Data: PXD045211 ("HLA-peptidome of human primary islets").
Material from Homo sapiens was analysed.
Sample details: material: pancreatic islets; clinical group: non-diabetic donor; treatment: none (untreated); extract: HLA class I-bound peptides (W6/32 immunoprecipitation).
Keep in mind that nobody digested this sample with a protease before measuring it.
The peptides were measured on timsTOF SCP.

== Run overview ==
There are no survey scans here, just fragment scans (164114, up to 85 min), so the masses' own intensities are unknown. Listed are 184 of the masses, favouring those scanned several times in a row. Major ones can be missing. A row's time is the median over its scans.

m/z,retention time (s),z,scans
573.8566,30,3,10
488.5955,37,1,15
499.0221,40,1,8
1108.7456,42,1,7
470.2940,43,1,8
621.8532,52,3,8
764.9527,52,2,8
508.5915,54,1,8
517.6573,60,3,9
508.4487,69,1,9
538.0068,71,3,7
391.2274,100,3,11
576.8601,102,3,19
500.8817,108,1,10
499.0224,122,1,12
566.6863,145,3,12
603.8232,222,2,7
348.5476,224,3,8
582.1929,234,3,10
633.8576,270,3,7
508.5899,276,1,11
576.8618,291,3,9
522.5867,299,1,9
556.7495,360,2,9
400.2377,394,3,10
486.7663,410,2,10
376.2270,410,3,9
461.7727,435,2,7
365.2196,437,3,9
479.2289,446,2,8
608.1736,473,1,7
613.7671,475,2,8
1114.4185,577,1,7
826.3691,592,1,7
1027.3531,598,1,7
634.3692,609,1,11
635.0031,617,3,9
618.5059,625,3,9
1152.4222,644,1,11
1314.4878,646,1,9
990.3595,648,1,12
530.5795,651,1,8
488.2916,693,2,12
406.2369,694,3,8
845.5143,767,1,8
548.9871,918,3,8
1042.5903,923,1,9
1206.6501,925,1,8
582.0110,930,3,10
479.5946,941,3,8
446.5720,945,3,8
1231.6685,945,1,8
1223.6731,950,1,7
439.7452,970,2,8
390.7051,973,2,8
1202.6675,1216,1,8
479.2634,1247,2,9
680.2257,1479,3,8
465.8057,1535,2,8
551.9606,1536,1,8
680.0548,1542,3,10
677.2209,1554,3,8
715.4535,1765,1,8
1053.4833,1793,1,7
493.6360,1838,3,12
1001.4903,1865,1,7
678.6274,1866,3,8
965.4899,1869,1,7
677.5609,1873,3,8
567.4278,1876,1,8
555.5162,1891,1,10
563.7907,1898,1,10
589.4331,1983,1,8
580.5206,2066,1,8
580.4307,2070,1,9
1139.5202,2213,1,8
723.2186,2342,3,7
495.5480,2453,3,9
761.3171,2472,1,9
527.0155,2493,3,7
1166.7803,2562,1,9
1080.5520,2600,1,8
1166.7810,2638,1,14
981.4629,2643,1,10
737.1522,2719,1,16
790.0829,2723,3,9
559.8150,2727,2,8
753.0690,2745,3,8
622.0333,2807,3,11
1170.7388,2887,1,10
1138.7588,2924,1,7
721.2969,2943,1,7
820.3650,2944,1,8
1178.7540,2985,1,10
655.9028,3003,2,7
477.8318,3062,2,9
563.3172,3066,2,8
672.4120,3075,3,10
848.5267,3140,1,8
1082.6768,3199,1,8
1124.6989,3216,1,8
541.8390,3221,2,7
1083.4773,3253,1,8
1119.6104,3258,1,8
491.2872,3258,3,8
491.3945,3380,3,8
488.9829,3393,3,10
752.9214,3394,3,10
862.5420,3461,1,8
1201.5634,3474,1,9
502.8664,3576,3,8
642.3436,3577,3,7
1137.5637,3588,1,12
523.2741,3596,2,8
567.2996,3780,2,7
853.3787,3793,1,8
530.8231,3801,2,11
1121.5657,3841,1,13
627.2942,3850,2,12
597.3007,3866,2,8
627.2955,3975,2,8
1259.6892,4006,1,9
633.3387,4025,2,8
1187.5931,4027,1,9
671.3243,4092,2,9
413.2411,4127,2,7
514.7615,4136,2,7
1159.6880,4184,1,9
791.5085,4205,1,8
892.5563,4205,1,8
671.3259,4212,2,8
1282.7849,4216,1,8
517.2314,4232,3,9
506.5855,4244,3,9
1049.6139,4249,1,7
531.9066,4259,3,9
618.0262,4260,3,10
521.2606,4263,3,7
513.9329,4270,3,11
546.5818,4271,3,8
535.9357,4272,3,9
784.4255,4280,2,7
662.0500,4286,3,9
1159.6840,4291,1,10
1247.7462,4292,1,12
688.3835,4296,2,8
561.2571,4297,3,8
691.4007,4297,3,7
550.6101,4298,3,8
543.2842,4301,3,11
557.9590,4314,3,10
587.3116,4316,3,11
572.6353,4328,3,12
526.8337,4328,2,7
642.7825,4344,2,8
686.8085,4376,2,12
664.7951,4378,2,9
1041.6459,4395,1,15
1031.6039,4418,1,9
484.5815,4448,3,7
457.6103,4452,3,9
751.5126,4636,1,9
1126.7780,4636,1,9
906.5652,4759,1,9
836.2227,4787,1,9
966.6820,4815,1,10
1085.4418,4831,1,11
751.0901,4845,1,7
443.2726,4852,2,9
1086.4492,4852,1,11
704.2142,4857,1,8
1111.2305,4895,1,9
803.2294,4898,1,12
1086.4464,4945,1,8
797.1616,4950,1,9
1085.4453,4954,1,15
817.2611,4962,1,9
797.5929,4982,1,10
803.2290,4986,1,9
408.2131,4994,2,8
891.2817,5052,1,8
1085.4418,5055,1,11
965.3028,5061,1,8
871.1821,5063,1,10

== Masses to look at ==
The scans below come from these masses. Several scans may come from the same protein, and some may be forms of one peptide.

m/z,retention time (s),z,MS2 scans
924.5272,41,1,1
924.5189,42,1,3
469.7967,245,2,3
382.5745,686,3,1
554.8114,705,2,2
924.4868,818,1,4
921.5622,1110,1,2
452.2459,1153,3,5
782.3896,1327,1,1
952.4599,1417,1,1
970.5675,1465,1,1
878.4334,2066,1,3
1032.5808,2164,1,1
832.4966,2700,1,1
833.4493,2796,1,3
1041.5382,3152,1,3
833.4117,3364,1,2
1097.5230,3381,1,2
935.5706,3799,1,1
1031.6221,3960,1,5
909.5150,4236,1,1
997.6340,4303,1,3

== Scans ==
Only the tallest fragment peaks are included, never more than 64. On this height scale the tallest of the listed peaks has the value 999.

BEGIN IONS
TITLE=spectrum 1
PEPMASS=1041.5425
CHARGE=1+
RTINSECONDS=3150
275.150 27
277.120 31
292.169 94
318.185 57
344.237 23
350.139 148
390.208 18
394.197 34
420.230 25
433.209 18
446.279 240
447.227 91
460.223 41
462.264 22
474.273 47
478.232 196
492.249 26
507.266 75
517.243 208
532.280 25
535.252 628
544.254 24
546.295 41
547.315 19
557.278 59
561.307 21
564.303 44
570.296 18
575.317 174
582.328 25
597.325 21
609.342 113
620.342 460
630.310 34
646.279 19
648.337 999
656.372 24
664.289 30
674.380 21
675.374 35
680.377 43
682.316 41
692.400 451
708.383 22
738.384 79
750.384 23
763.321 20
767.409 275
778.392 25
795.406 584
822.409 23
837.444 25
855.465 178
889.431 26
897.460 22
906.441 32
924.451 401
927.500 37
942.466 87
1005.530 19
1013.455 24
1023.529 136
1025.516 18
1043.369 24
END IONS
Leading candidate: DAYKGLFEV
Confidence: firm, 99%
Also possible: none found
From: Adipocyte plasma membrane-associated protein (APMAP, Q9HDC9)
Fragment assignments: 394.197 y(3); 564.303 y(5); 692.400 y(6); 855.465 y(7); 350.139 b(3); 478.232 b(4); 535.252 b(5); 648.337 b(6); 795.406 b(7); 924.451 b(8); 546.295 y(5)-H2O; 675.374 y(6)-NH3; 837.444 y(7)-H2O; 460.223 b(4)-H2O; 517.243 b(5)-H2O; 906.441 b(8)-H2O; 620.342 a(6); 767.409 a(7); 1023.529 parent-H2O; 277.120 FE internal; 292.169 YK internal; 318.185 GLF internal; 390.208 LFE internal; 420.230 AYKG internal; 446.279 KGLF internal; 447.227 GLFE internal

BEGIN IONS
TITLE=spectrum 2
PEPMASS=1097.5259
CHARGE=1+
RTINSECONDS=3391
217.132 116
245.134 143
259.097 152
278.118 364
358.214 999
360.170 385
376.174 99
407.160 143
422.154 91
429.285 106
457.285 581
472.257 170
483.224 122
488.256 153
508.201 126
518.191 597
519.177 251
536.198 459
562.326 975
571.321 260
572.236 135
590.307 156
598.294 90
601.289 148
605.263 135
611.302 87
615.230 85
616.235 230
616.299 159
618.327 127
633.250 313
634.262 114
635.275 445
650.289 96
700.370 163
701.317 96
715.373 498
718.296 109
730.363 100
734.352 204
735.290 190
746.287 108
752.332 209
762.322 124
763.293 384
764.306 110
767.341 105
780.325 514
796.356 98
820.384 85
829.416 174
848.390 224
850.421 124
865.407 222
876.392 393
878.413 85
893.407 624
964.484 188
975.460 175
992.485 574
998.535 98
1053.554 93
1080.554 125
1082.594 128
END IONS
Leading candidate: EEYNPFLVS
Confidence: firm, 99%
Also possible: none found
From: Epithelial sodium channel subunit gamma (SCNN1G, P51170)
Fragment assignments: 562.326 y(5); 259.097 b(2); 422.154 b(3); 536.198 b(4); 633.250 b(5); 780.325 b(6); 893.407 b(7); 992.485 b(8); 518.191 b(4)-H2O; 519.177 b(4)-NH3; 615.230 b(5)-H2O; 616.235 b(5)-NH3; 762.322 b(6)-H2O; 763.293 b(6)-NH3; 876.392 b(7)-NH3; 975.460 b(8)-NH3; 508.201 a(4); 605.263 a(5); 752.332 a(6); 865.407 a(7); 964.484 a(8); 358.214 PFL internal; 407.160 EYN internal; 457.285 PFLV internal; 472.257 NPFL internal; 634.262 b(5) iso1; 764.306 b(6)-NH3 iso1

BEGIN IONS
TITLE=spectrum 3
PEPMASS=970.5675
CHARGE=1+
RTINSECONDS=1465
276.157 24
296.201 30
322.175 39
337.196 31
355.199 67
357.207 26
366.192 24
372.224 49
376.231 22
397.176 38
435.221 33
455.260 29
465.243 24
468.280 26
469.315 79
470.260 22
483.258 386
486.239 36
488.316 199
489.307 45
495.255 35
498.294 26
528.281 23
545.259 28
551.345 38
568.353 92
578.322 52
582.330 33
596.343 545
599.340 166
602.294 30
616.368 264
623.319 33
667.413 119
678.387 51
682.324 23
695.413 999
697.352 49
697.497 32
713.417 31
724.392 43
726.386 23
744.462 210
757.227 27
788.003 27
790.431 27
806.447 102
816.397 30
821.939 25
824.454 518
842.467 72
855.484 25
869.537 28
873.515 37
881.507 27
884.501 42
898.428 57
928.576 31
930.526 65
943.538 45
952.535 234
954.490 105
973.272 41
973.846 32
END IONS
Leading candidate: PEKQLVEK
Confidence: firm, 99%
Also possible: none found
From: Zinc finger protein 292 (ZNF292, O60281)
Fragment assignments: 276.157 y(2); 488.316 y(4); 616.368 y(5); 744.462 y(6); 873.515 y(7); 355.199 b(3); 483.258 b(4); 596.343 b(5); 695.413 b(6); 824.454 b(7); 599.340 y(5)-NH3; 465.243 b(4)-H2O; 678.387 b(6)-NH3; 806.447 b(7)-H2O; 455.260 a(4); 568.353 a(5); 667.413 a(6); 469.315 KQLV internal; 470.260 QLVE internal

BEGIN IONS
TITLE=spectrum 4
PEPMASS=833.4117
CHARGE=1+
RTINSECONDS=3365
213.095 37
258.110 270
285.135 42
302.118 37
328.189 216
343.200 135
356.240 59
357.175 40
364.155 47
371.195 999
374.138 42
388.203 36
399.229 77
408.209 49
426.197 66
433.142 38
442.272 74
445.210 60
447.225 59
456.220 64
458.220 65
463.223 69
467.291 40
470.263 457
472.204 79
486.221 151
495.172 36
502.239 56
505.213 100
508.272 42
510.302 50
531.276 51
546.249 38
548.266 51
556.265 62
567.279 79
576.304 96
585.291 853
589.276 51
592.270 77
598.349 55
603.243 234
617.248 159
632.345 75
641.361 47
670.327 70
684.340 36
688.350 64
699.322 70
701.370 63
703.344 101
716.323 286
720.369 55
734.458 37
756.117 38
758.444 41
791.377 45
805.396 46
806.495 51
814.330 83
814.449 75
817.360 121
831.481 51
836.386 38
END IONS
Leading candidate: DAAIVDMV
Confidence: firm, 99%
Also possible: none found
From: Elongation factor 1-alpha 1 (EEF1A1, P68104) (or a close relative)
Fragment assignments: 364.155 y(3); 463.223 y(4); 576.304 y(5); 258.110 b(3); 371.195 b(4); 470.263 b(5); 585.291 b(6); 716.323 b(7); 445.210 y(4)-H2O; 567.279 b(6)-H2O; 343.200 a(4); 442.272 a(5); 328.189 IVD internal; 399.229 AIVD internal

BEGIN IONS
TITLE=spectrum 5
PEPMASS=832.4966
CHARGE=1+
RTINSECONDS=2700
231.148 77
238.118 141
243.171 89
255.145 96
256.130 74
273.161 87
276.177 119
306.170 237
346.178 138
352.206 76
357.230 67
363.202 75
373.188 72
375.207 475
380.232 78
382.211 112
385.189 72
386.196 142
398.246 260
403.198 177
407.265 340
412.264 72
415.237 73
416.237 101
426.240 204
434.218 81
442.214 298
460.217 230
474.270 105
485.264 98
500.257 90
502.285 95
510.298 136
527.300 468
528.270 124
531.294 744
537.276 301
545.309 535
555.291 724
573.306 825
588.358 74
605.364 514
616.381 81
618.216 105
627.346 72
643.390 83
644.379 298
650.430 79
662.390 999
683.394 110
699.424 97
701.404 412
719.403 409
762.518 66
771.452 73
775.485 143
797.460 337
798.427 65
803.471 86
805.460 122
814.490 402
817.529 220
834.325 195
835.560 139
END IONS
Leading candidate: GLGPTFKL
Confidence: firm, 99%
Also possible: none found
From: BBSome complex member BBS1 (BBS1, Q8NFJ9)
Fragment assignments: 407.265 y(3); 605.364 y(5); 662.390 y(6); 775.485 y(7); 426.240 b(5); 573.306 b(6); 701.404 b(7); 588.358 y(5)-NH3; 644.379 y(6)-H2O; 555.291 b(6)-H2O; 683.394 b(7)-H2O; 398.246 a(5); 545.309 a(6); 814.490 parent-H2O; 238.118 GPT-H2O internal; 256.130 GPT internal; 346.178 PTF internal; 403.198 GPTF internal; 474.270 PTFK internal

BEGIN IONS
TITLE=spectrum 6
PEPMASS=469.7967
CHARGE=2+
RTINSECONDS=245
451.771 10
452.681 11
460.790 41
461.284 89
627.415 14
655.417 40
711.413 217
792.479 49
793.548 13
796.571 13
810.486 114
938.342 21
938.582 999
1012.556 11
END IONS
Leading candidate: KVGGSIIHK
Confidence: firm, 99%
Also possible: none found
From: Epithelial sodium channel subunit gamma (SCNN1G, P51170)
Fragment assignments: 711.413 y(7); 810.486 y(8); 655.417 b(7); 792.479 b(8); 627.415 a(7); 460.790 parent-H2O++; 461.284 parent-NH3++; 938.582 parent

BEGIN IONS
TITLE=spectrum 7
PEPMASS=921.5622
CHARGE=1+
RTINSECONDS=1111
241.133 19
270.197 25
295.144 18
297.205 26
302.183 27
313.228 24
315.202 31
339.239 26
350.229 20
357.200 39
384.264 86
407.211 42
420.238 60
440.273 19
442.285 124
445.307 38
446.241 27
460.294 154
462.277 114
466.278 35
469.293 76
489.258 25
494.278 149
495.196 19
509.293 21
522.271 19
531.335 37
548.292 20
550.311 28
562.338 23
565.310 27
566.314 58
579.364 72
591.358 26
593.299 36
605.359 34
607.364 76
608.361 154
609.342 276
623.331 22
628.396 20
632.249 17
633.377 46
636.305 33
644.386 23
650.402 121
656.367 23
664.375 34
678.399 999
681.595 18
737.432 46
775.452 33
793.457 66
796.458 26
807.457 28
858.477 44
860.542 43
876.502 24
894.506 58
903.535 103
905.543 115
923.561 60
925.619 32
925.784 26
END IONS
Leading candidate: LAKFFAPK
Confidence: firm, 99%
Also possible: none found
From: Ras GTPase-activating-like protein IQGAP2 (IQGAP2, Q13576)
Fragment assignments: 315.202 y(3); 462.277 y(4); 609.342 y(5); 737.432 y(6); 313.228 b(3); 460.294 b(4); 607.364 b(5); 678.399 b(6); 775.452 b(7); 442.285 b(4)-H2O; 579.364 a(5); 650.402 a(6); 295.144 FF internal; 494.278 AKFF internal

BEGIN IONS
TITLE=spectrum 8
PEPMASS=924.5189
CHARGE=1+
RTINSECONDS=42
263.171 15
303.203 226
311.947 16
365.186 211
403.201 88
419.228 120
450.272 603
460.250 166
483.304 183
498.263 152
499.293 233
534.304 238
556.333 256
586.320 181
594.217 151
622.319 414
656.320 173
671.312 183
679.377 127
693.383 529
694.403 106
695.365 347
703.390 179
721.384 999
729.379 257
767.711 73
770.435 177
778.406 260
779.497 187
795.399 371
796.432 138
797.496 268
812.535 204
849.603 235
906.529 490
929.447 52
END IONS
Leading candidate: KTSSAFVGK
Confidence: firm, 99%
Also possible: none found
From: 26S proteasome non-ATPase regulatory subunit 1 (PSMD1, Q99460)
Fragment assignments: 303.203 y(3); 450.272 y(4); 695.365 y(7); 796.432 y(8); 622.319 b(6); 721.384 b(7); 778.406 b(8); 703.390 b(7)-H2O; 693.383 a(7)

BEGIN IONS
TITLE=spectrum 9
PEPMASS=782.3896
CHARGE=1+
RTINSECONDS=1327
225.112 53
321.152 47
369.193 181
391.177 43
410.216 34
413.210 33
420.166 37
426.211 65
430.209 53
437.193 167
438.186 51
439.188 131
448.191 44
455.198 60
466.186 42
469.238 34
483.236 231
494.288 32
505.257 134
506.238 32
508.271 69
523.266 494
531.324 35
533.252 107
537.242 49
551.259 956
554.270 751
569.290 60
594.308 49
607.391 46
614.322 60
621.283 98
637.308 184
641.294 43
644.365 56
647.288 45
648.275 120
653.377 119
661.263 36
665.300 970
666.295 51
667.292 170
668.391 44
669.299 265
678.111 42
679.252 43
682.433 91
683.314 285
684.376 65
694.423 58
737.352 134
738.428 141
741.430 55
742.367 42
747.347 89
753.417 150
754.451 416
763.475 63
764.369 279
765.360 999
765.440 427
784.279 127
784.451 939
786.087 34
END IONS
Leading candidate: LDAGGHNV
Confidence: firm, 99%
Also possible: none found
From: 26S proteasome non-ATPase regulatory subunit 1 (PSMD1, Q99460)
Fragment assignments: 369.193 y(3); 426.211 y(4); 483.236 y(5); 554.270 y(6); 669.299 y(7); 551.259 b(6); 665.300 b(7); 537.242 y(6)-NH3; 533.252 b(6)-H2O; 647.288 b(7)-H2O; 648.275 b(7)-NH3; 523.266 a(6); 637.308 a(7); 764.369 parent-H2O; 765.360 parent-NH3; 666.295 b(7) iso1

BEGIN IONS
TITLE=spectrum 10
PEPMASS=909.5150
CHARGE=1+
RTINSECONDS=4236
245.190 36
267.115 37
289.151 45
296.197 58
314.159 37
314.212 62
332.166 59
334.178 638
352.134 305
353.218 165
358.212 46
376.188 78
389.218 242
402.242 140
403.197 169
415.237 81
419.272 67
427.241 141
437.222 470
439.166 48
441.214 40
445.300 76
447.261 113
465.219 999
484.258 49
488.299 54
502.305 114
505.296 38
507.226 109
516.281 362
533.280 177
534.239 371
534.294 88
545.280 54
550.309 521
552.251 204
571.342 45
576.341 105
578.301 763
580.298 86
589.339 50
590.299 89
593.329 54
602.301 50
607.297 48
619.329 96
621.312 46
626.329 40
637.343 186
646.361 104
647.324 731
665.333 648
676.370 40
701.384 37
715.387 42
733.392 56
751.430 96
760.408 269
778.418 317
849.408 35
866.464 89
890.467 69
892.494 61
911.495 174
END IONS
Leading candidate: IGYMISLI
Confidence: firm, 99%
Also possible: none found
From: Very long chain fatty acid elongase 5 (ELOVL5, Q9NYP7)
Fragment assignments: 245.190 y(2); 445.300 y(4); 576.341 y(5); 334.178 b(3); 465.219 b(4); 578.301 b(5); 665.333 b(6); 778.418 b(7); 314.212 y(3)-H2O; 647.324 b(6)-H2O; 760.408 b(7)-H2O; 437.222 a(4); 550.309 a(5); 637.343 a(6); 892.494 parent-NH3; 314.159 MIS-H2O internal; 332.166 MIS internal; 352.134 GYM internal

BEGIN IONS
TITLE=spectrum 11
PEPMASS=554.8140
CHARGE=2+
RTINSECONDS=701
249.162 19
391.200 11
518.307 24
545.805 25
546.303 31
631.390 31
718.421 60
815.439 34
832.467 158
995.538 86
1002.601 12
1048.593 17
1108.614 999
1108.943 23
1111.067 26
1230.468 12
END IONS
Leading candidate: LYNSLTRNK
Confidence: firm, 99%
Also possible: none found
From: Cysteine--tRNA ligase, cytoplasmic (CARS1, P49589)
Fragment assignments: 518.307 y(4); 631.390 y(5); 718.421 y(6); 832.467 y(7); 995.538 y(8); 391.200 b(3); 815.439 y(7)-NH3; 249.162 a(2); 545.805 parent-H2O++; 546.303 parent-NH3++; 1108.614 parent

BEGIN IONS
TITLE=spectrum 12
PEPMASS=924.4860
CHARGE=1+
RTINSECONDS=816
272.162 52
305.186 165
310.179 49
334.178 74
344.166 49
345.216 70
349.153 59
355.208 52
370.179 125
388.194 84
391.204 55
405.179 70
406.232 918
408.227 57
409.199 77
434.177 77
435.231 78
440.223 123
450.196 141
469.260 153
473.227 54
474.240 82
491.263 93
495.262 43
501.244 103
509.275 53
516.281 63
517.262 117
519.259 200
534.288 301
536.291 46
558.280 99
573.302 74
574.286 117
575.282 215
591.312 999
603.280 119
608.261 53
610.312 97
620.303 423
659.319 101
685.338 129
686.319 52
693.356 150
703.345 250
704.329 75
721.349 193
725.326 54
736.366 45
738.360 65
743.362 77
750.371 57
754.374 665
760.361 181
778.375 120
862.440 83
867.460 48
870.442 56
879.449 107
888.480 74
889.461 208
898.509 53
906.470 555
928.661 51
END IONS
Leading candidate: GLYGQTTGK
Confidence: firm, 99%
Also possible: none found
From: Small COPII coat GTPase SAR1A (SAR1A, Q9NR31) (or a close relative)
Fragment assignments: 305.186 y(3); 406.232 y(4); 534.288 y(5); 591.312 y(6); 754.374 y(7); 867.460 y(8); 334.178 b(3); 391.204 b(4); 519.259 b(5); 620.303 b(6); 721.349 b(7); 778.375 b(8); 516.281 y(5)-H2O; 517.262 y(5)-NH3; 573.302 y(6)-H2O; 574.286 y(6)-NH3; 736.366 y(7)-H2O; 501.244 b(5)-H2O; 603.280 b(6)-NH3; 703.345 b(7)-H2O; 704.329 b(7)-NH3; 760.361 b(8)-H2O; 491.263 a(5); 693.356 a(7); 750.371 a(8); 906.470 parent-H2O; 349.153 YGQ internal; 450.196 YGQT internal

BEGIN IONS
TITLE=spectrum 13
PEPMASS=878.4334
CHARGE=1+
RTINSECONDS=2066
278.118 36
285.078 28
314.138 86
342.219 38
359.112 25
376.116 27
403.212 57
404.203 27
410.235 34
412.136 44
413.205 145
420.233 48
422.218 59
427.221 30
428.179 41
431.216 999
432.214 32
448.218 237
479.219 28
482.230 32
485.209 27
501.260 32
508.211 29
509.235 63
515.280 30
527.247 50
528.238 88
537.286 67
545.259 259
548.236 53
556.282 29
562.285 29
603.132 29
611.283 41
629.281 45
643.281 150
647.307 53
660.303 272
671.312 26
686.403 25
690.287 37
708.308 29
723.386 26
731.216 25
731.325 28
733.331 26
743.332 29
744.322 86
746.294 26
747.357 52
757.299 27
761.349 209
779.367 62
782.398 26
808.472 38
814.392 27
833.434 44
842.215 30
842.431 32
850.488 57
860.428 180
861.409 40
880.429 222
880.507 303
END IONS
Leading candidate: IGYNPDTV
Confidence: firm, 99%
Also possible: none found
From: Elongation factor 1-alpha 1 (EEF1A1, P68104) (or a close relative)
Fragment assignments: 431.216 y(4); 708.308 y(6); 448.218 b(4); 545.259 b(5); 660.303 b(6); 761.349 b(7); 413.205 y(4)-H2O; 690.287 y(6)-H2O; 747.357 y(7)-H2O; 527.247 b(5)-H2O; 528.238 b(5)-NH3; 643.281 b(6)-NH3; 743.332 b(7)-H2O; 744.322 b(7)-NH3; 860.428 parent-H2O; 861.409 parent-NH3; 278.118 YN internal; 314.138 PDT internal; 428.179 NPDT internal; 432.214 y(4) iso1

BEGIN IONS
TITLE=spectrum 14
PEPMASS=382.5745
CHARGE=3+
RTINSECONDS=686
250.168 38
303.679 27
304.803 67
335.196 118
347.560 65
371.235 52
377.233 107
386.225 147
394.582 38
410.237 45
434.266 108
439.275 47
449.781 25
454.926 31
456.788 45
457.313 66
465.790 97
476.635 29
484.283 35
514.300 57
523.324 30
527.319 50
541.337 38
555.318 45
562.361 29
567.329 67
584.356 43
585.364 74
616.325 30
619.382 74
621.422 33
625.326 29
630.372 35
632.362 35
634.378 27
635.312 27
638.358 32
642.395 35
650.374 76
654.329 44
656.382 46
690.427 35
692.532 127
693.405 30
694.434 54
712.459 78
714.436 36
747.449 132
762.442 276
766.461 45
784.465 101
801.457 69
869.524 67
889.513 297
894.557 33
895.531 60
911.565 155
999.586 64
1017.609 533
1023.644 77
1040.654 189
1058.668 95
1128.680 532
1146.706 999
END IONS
Leading candidate: KKAAGAGKVTKS
Confidence: firm, 99%
Also possible: none found
From: Elongation factor 1-alpha 1 (EEF1A1, P68104) (or a close relative)
Fragment assignments: 335.196 y(3); 434.266 y(4); 562.361 y(5); 619.382 y(6); 690.427 y(7); 747.449 y(8); 889.513 y(10); 1017.609 y(11); 584.356 b(7); 712.459 b(8); 456.788 b(10)++; 1040.654 b(11); 801.457 y(9)-NH3; 999.586 y(11)-H2O; 439.275 b(5)-NH3; 567.329 b(7)-NH3; 694.434 b(8)-H2O; 894.557 b(10)-H2O; 895.531 b(10)-NH3; 1023.644 b(11)-NH3; 457.313 KVTK internal

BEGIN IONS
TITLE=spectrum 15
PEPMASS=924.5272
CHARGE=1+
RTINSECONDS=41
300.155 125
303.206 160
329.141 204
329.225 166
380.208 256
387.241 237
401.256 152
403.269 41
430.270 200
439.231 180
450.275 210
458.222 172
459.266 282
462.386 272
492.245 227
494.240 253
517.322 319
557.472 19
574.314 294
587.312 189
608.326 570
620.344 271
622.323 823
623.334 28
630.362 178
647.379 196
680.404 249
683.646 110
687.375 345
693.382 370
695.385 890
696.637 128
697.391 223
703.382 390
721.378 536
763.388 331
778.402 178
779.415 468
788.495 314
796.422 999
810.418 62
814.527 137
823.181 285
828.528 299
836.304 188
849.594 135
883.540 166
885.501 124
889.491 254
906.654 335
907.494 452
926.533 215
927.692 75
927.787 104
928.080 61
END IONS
The same precursor as scan 8 and at about the same time. Shared peaks include scan 8's b(6), b(7), b(8), y(3), y(4) and y(8).
Leading candidate: KTSSAFVGK
Confidence: firm, 99%
Also possible: none found
From: 26S proteasome non-ATPase regulatory subunit 1 (PSMD1, Q99460)
Fragment assignments: 303.206 y(3); 450.275 y(4); 608.326 y(6); 695.385 y(7); 796.422 y(8); 622.323 b(6); 721.378 b(7); 778.402 b(8); 779.415 y(8)-NH3; 458.222 b(5)-NH3; 703.382 b(7)-H2O; 907.494 parent-NH3; 623.334 b(6) iso1

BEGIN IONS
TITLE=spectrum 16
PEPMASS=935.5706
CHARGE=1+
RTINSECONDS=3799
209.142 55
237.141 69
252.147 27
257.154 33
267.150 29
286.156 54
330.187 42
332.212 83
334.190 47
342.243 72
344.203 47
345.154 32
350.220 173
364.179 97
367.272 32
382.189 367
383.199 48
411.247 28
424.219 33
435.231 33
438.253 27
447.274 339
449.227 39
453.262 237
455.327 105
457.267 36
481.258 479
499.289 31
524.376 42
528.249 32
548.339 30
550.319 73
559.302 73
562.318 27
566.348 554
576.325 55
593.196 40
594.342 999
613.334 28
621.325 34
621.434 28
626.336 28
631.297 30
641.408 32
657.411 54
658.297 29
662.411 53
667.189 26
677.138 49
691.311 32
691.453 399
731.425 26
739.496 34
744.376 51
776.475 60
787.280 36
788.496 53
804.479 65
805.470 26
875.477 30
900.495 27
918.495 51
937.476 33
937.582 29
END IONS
Leading candidate: FPHVLPLI
Confidence: firm, 99%
Also possible: none found
From: SH2 domain-containing protein 3C (SH2D3C, Q8N5H7)
Fragment assignments: 342.243 y(3); 455.327 y(4); 691.453 y(6); 382.189 b(3); 481.258 b(4); 594.342 b(5); 804.479 b(7); 453.262 a(4); 566.348 a(5); 776.475 a(7); 334.190 PHV internal; 350.220 HVL internal; 447.274 PHVL internal; 657.411 PHVLPL internal; 383.199 b(3) iso1; 805.470 b(7) iso1

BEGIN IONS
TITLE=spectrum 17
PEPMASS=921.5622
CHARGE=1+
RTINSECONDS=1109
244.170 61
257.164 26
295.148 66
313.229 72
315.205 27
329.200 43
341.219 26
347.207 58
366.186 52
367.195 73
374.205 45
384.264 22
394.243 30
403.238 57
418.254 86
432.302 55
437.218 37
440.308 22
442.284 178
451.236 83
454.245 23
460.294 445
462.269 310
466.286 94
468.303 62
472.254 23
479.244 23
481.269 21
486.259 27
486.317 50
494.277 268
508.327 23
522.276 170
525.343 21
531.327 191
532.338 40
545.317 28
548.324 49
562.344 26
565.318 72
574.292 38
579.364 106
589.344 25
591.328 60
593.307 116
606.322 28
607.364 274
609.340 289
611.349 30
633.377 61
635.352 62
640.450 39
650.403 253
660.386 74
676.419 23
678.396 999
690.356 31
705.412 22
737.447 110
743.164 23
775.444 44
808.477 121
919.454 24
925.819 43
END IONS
Same precursor as scan 7 and at about the same time. Recurring here: scan 7's b(4), b(5), b(6), b(7), y(3), y(4), y(5) and y(6).
Leading candidate: LAKFFAPK
Confidence: firm, 99%
Also possible: none found
From: Ras GTPase-activating-like protein IQGAP2 (IQGAP2, Q13576)
Fragment assignments: 244.170 y(2); 315.205 y(3); 462.269 y(4); 609.340 y(5); 737.447 y(6); 808.477 y(7); 313.229 b(3); 460.294 b(4); 607.364 b(5); 678.396 b(6); 775.444 b(7); 442.284 b(4)-H2O; 589.344 b(5)-H2O; 660.386 b(6)-H2O; 432.302 a(4); 579.364 a(5); 650.403 a(6); 295.148 FF internal; 347.207 AKF internal; 366.186 FFA internal; 494.277 AKFF internal

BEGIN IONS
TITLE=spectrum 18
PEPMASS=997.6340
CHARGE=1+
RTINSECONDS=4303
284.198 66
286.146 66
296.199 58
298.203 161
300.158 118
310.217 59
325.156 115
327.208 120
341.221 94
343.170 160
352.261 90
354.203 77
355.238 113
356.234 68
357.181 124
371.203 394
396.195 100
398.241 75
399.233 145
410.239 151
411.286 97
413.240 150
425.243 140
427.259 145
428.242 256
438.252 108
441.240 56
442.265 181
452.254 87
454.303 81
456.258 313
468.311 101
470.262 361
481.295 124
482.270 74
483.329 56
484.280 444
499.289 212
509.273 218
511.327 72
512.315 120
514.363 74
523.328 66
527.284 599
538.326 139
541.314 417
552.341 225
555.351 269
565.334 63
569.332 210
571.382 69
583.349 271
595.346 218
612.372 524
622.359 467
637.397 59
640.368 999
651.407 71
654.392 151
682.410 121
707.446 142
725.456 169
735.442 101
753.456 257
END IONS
Leading candidate: ALIEGVGILL
Confidence: firm, 99%
Also possible: none found
From: Mitochondrial import inner membrane translocase subunit Tim17-B (TIMM17B, O60830)
Fragment assignments: 514.363 y(5); 571.382 y(6); 427.259 b(4); 484.280 b(5); 583.349 b(6); 640.368 b(7); 753.456 b(8); 682.410 y(7)-H2O; 565.334 b(6)-H2O; 622.359 b(7)-H2O; 735.442 b(8)-H2O; 555.351 a(6); 612.372 a(7); 725.456 a(8); 284.198 GIL internal; 286.146 EGV internal; 300.158 IEG internal; 327.208 GVGI internal; 399.233 IEGV internal; 413.240 LIEG internal

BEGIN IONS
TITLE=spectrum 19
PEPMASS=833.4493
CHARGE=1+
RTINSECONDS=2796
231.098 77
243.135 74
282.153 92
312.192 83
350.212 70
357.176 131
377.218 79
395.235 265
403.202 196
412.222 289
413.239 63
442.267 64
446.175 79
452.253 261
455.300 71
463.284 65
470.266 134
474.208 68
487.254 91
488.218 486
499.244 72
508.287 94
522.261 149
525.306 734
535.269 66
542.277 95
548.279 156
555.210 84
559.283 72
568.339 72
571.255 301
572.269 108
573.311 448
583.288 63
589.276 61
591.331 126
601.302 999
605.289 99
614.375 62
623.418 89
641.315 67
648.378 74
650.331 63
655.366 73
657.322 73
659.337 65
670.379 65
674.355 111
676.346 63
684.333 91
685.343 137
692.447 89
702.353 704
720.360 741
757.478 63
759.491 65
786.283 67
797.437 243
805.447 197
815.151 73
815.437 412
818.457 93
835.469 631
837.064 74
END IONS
Leading candidate: LPTTGMTI
Confidence: firm, 99%
Also possible: none found
From: Rho guanine nucleotide exchange factor 7 (ARHGEF7, Q14155)
Fragment assignments: 522.261 y(5); 720.360 y(7); 312.192 b(3); 413.239 b(4); 470.266 b(5); 601.302 b(6); 702.353 b(7); 403.202 y(4)-H2O; 605.289 y(6)-H2O; 395.235 b(4)-H2O; 452.253 b(5)-H2O; 583.288 b(6)-H2O; 684.333 b(7)-H2O; 442.267 a(5); 573.311 a(6); 674.355 a(7); 815.437 parent-H2O; 357.176 PTTG internal; 488.218 PTTGM internal

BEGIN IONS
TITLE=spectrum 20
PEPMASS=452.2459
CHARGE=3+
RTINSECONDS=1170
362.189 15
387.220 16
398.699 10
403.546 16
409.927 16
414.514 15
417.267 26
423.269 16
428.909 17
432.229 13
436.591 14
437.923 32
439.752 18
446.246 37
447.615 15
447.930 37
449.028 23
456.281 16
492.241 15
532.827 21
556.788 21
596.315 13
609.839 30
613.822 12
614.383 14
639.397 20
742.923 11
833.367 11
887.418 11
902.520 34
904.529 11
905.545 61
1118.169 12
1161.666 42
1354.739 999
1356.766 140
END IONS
Leading candidate: unassigned

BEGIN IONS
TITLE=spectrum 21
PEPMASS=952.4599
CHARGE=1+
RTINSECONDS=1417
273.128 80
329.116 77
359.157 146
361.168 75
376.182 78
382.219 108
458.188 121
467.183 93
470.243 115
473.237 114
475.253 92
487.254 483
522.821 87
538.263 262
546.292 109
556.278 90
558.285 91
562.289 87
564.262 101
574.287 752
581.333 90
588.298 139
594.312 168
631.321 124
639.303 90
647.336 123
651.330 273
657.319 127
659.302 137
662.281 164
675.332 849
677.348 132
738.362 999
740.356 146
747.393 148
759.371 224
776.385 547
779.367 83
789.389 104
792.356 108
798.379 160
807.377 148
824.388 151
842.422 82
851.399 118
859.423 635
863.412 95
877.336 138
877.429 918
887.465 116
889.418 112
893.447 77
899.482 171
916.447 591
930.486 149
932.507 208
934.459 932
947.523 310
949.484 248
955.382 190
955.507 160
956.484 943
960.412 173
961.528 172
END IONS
Leading candidate: VDSGKSTTTG
Confidence: firm, 99%
Also possible: none found
From: Elongation factor 1-alpha 1 (EEF1A1, P68104) (or a close relative)
Fragment assignments: 594.312 y(6); 651.330 y(7); 738.362 y(8); 359.157 b(4); 487.254 b(5); 574.287 b(6); 675.332 b(7); 776.385 b(8); 877.429 b(9); 361.168 y(4)-H2O; 556.278 b(6)-H2O; 657.319 b(7)-H2O; 859.423 b(9)-H2O; 546.292 a(6); 647.336 a(7); 934.459 parent-H2O

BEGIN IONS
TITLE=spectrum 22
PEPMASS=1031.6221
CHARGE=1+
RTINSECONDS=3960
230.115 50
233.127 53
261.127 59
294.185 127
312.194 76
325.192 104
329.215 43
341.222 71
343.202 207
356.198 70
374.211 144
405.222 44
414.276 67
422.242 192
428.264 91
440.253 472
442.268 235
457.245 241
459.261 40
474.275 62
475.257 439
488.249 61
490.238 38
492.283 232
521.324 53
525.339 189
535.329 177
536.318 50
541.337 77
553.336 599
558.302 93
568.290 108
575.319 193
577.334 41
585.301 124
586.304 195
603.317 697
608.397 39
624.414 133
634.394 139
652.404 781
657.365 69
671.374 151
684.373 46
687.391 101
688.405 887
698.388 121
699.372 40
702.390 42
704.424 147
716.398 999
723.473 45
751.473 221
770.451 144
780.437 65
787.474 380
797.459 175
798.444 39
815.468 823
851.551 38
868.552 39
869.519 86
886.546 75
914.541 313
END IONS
Leading candidate: YPLTQLVVV
Confidence: firm, 99%
Also possible: none found
From: Monoacylglycerol lipase ABHD2 (ABHD2, P08910)
Fragment assignments: 868.552 y(8); 261.127 b(2); 374.211 b(3); 475.257 b(4); 603.317 b(5); 716.398 b(6); 815.468 b(7); 914.541 b(8); 457.245 b(4)-H2O; 585.301 b(5)-H2O; 698.388 b(6)-H2O; 699.372 b(6)-NH3; 797.459 b(7)-H2O; 798.444 b(7)-NH3; 233.127 a(2); 575.319 a(5); 688.405 a(6); 787.474 a(7); 886.546 a(8); 294.185 PLT-H2O internal; 312.194 PLT internal; 325.192 LTQ-H2O internal; 341.222 QLV internal; 343.202 LTQ internal; 440.253 PLTQ internal; 442.268 TQLV internal; 553.336 PLTQL internal; 652.404 PLTQLV internal

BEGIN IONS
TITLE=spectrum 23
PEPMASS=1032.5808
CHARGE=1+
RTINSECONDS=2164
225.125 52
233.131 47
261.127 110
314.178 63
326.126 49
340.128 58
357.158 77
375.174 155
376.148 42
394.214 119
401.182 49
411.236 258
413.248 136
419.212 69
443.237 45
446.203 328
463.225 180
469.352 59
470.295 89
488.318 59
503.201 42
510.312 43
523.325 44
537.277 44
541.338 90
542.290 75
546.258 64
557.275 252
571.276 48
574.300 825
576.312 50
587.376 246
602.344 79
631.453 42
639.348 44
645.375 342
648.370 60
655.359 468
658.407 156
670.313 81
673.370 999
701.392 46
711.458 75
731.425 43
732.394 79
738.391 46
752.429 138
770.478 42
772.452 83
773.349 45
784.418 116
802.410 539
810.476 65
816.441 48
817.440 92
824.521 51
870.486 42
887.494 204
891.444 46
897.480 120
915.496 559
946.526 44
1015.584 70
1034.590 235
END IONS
Leading candidate: YPNAKVELV
Confidence: firm, 99%
Also possible: none found
From: PDZ and LIM domain protein 4 (PDLIM4, P50479)
Fragment assignments: 587.376 y(5); 658.407 y(6); 772.452 y(7); 261.127 b(2); 375.174 b(3); 446.203 b(4); 574.300 b(5); 673.370 b(6); 802.410 b(7); 915.496 b(8); 557.275 b(5)-NH3; 655.359 b(6)-H2O; 897.480 b(8)-H2O; 233.131 a(2); 645.375 a(6); 887.494 a(8); 314.178 NAK internal; 411.236 PNAK internal; 413.248 NAKV internal; 470.295 KVEL internal; 510.312 PNAKV internal; 639.348 PNAKVE internal

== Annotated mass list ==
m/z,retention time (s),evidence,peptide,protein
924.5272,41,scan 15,KTSSAFVGK,PSMD1
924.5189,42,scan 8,KTSSAFVGK,PSMD1
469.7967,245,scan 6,KVGGSIIHK,SCNN1G
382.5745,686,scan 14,KKAAGAGKVTKS,EEF1A1 (or a close relative)
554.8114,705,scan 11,LYNSLTRNK,CARS1
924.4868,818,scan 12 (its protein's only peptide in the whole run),GLYGQTTGK,SAR1A (or a close relative) (rests on one peptide)
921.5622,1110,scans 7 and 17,LAKFFAPK,IQGAP2
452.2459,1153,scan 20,no label,-
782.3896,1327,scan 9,LDAGGHNV,PSMD1
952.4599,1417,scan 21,VDSGKSTTTG,EEF1A1 (or a close relative)
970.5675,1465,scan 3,PEKQLVEK,ZNF292
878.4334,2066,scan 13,IGYNPDTV,EEF1A1 (or a close relative)
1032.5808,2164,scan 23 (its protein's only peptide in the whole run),YPNAKVELV,PDLIM4 (rests on one peptide)
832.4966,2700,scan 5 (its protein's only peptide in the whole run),GLGPTFKL,BBS1 (rests on one peptide)
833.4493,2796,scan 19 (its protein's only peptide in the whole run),LPTTGMTI,ARHGEF7 (rests on one peptide)
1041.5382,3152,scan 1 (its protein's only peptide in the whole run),DAYKGLFEV,APMAP (rests on one peptide)
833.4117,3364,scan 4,DAAIVDMV,EEF1A1 (or a close relative)
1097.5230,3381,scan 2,EEYNPFLVS,SCNN1G
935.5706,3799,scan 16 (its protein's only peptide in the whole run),FPHVLPLI,SH2D3C (rests on one peptide)
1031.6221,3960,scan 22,YPLTQLVVV,ABHD2
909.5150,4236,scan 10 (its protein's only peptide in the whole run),IGYMISLI,ELOVL5 (rests on one peptide)
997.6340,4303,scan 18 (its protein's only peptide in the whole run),ALIEGVGILL,TIMM17B (rests on one peptide)

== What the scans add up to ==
- Scans 2 and 6: 2 peptides of Epithelial sodium channel subunit gamma (SCNN1G, P51170). These scans cover residues 181-189 and 315-323 of its 649 residues.
- Scans 4, 13, 14 and 21: 4 peptides of Elongation factor 1-alpha 1 (EEF1A1, P68104). These scans cover residues 16-25, 181-188, 398-405 and 443-454 of its 462 residues. Each could also come from a close relative.
- Scans 8, 9 and 15: 2 peptides of 26S proteasome non-ATPase regulatory subunit 1 (PSMD1, Q99460). These scans cover residues 302-310 and 737-744 of its 953 residues.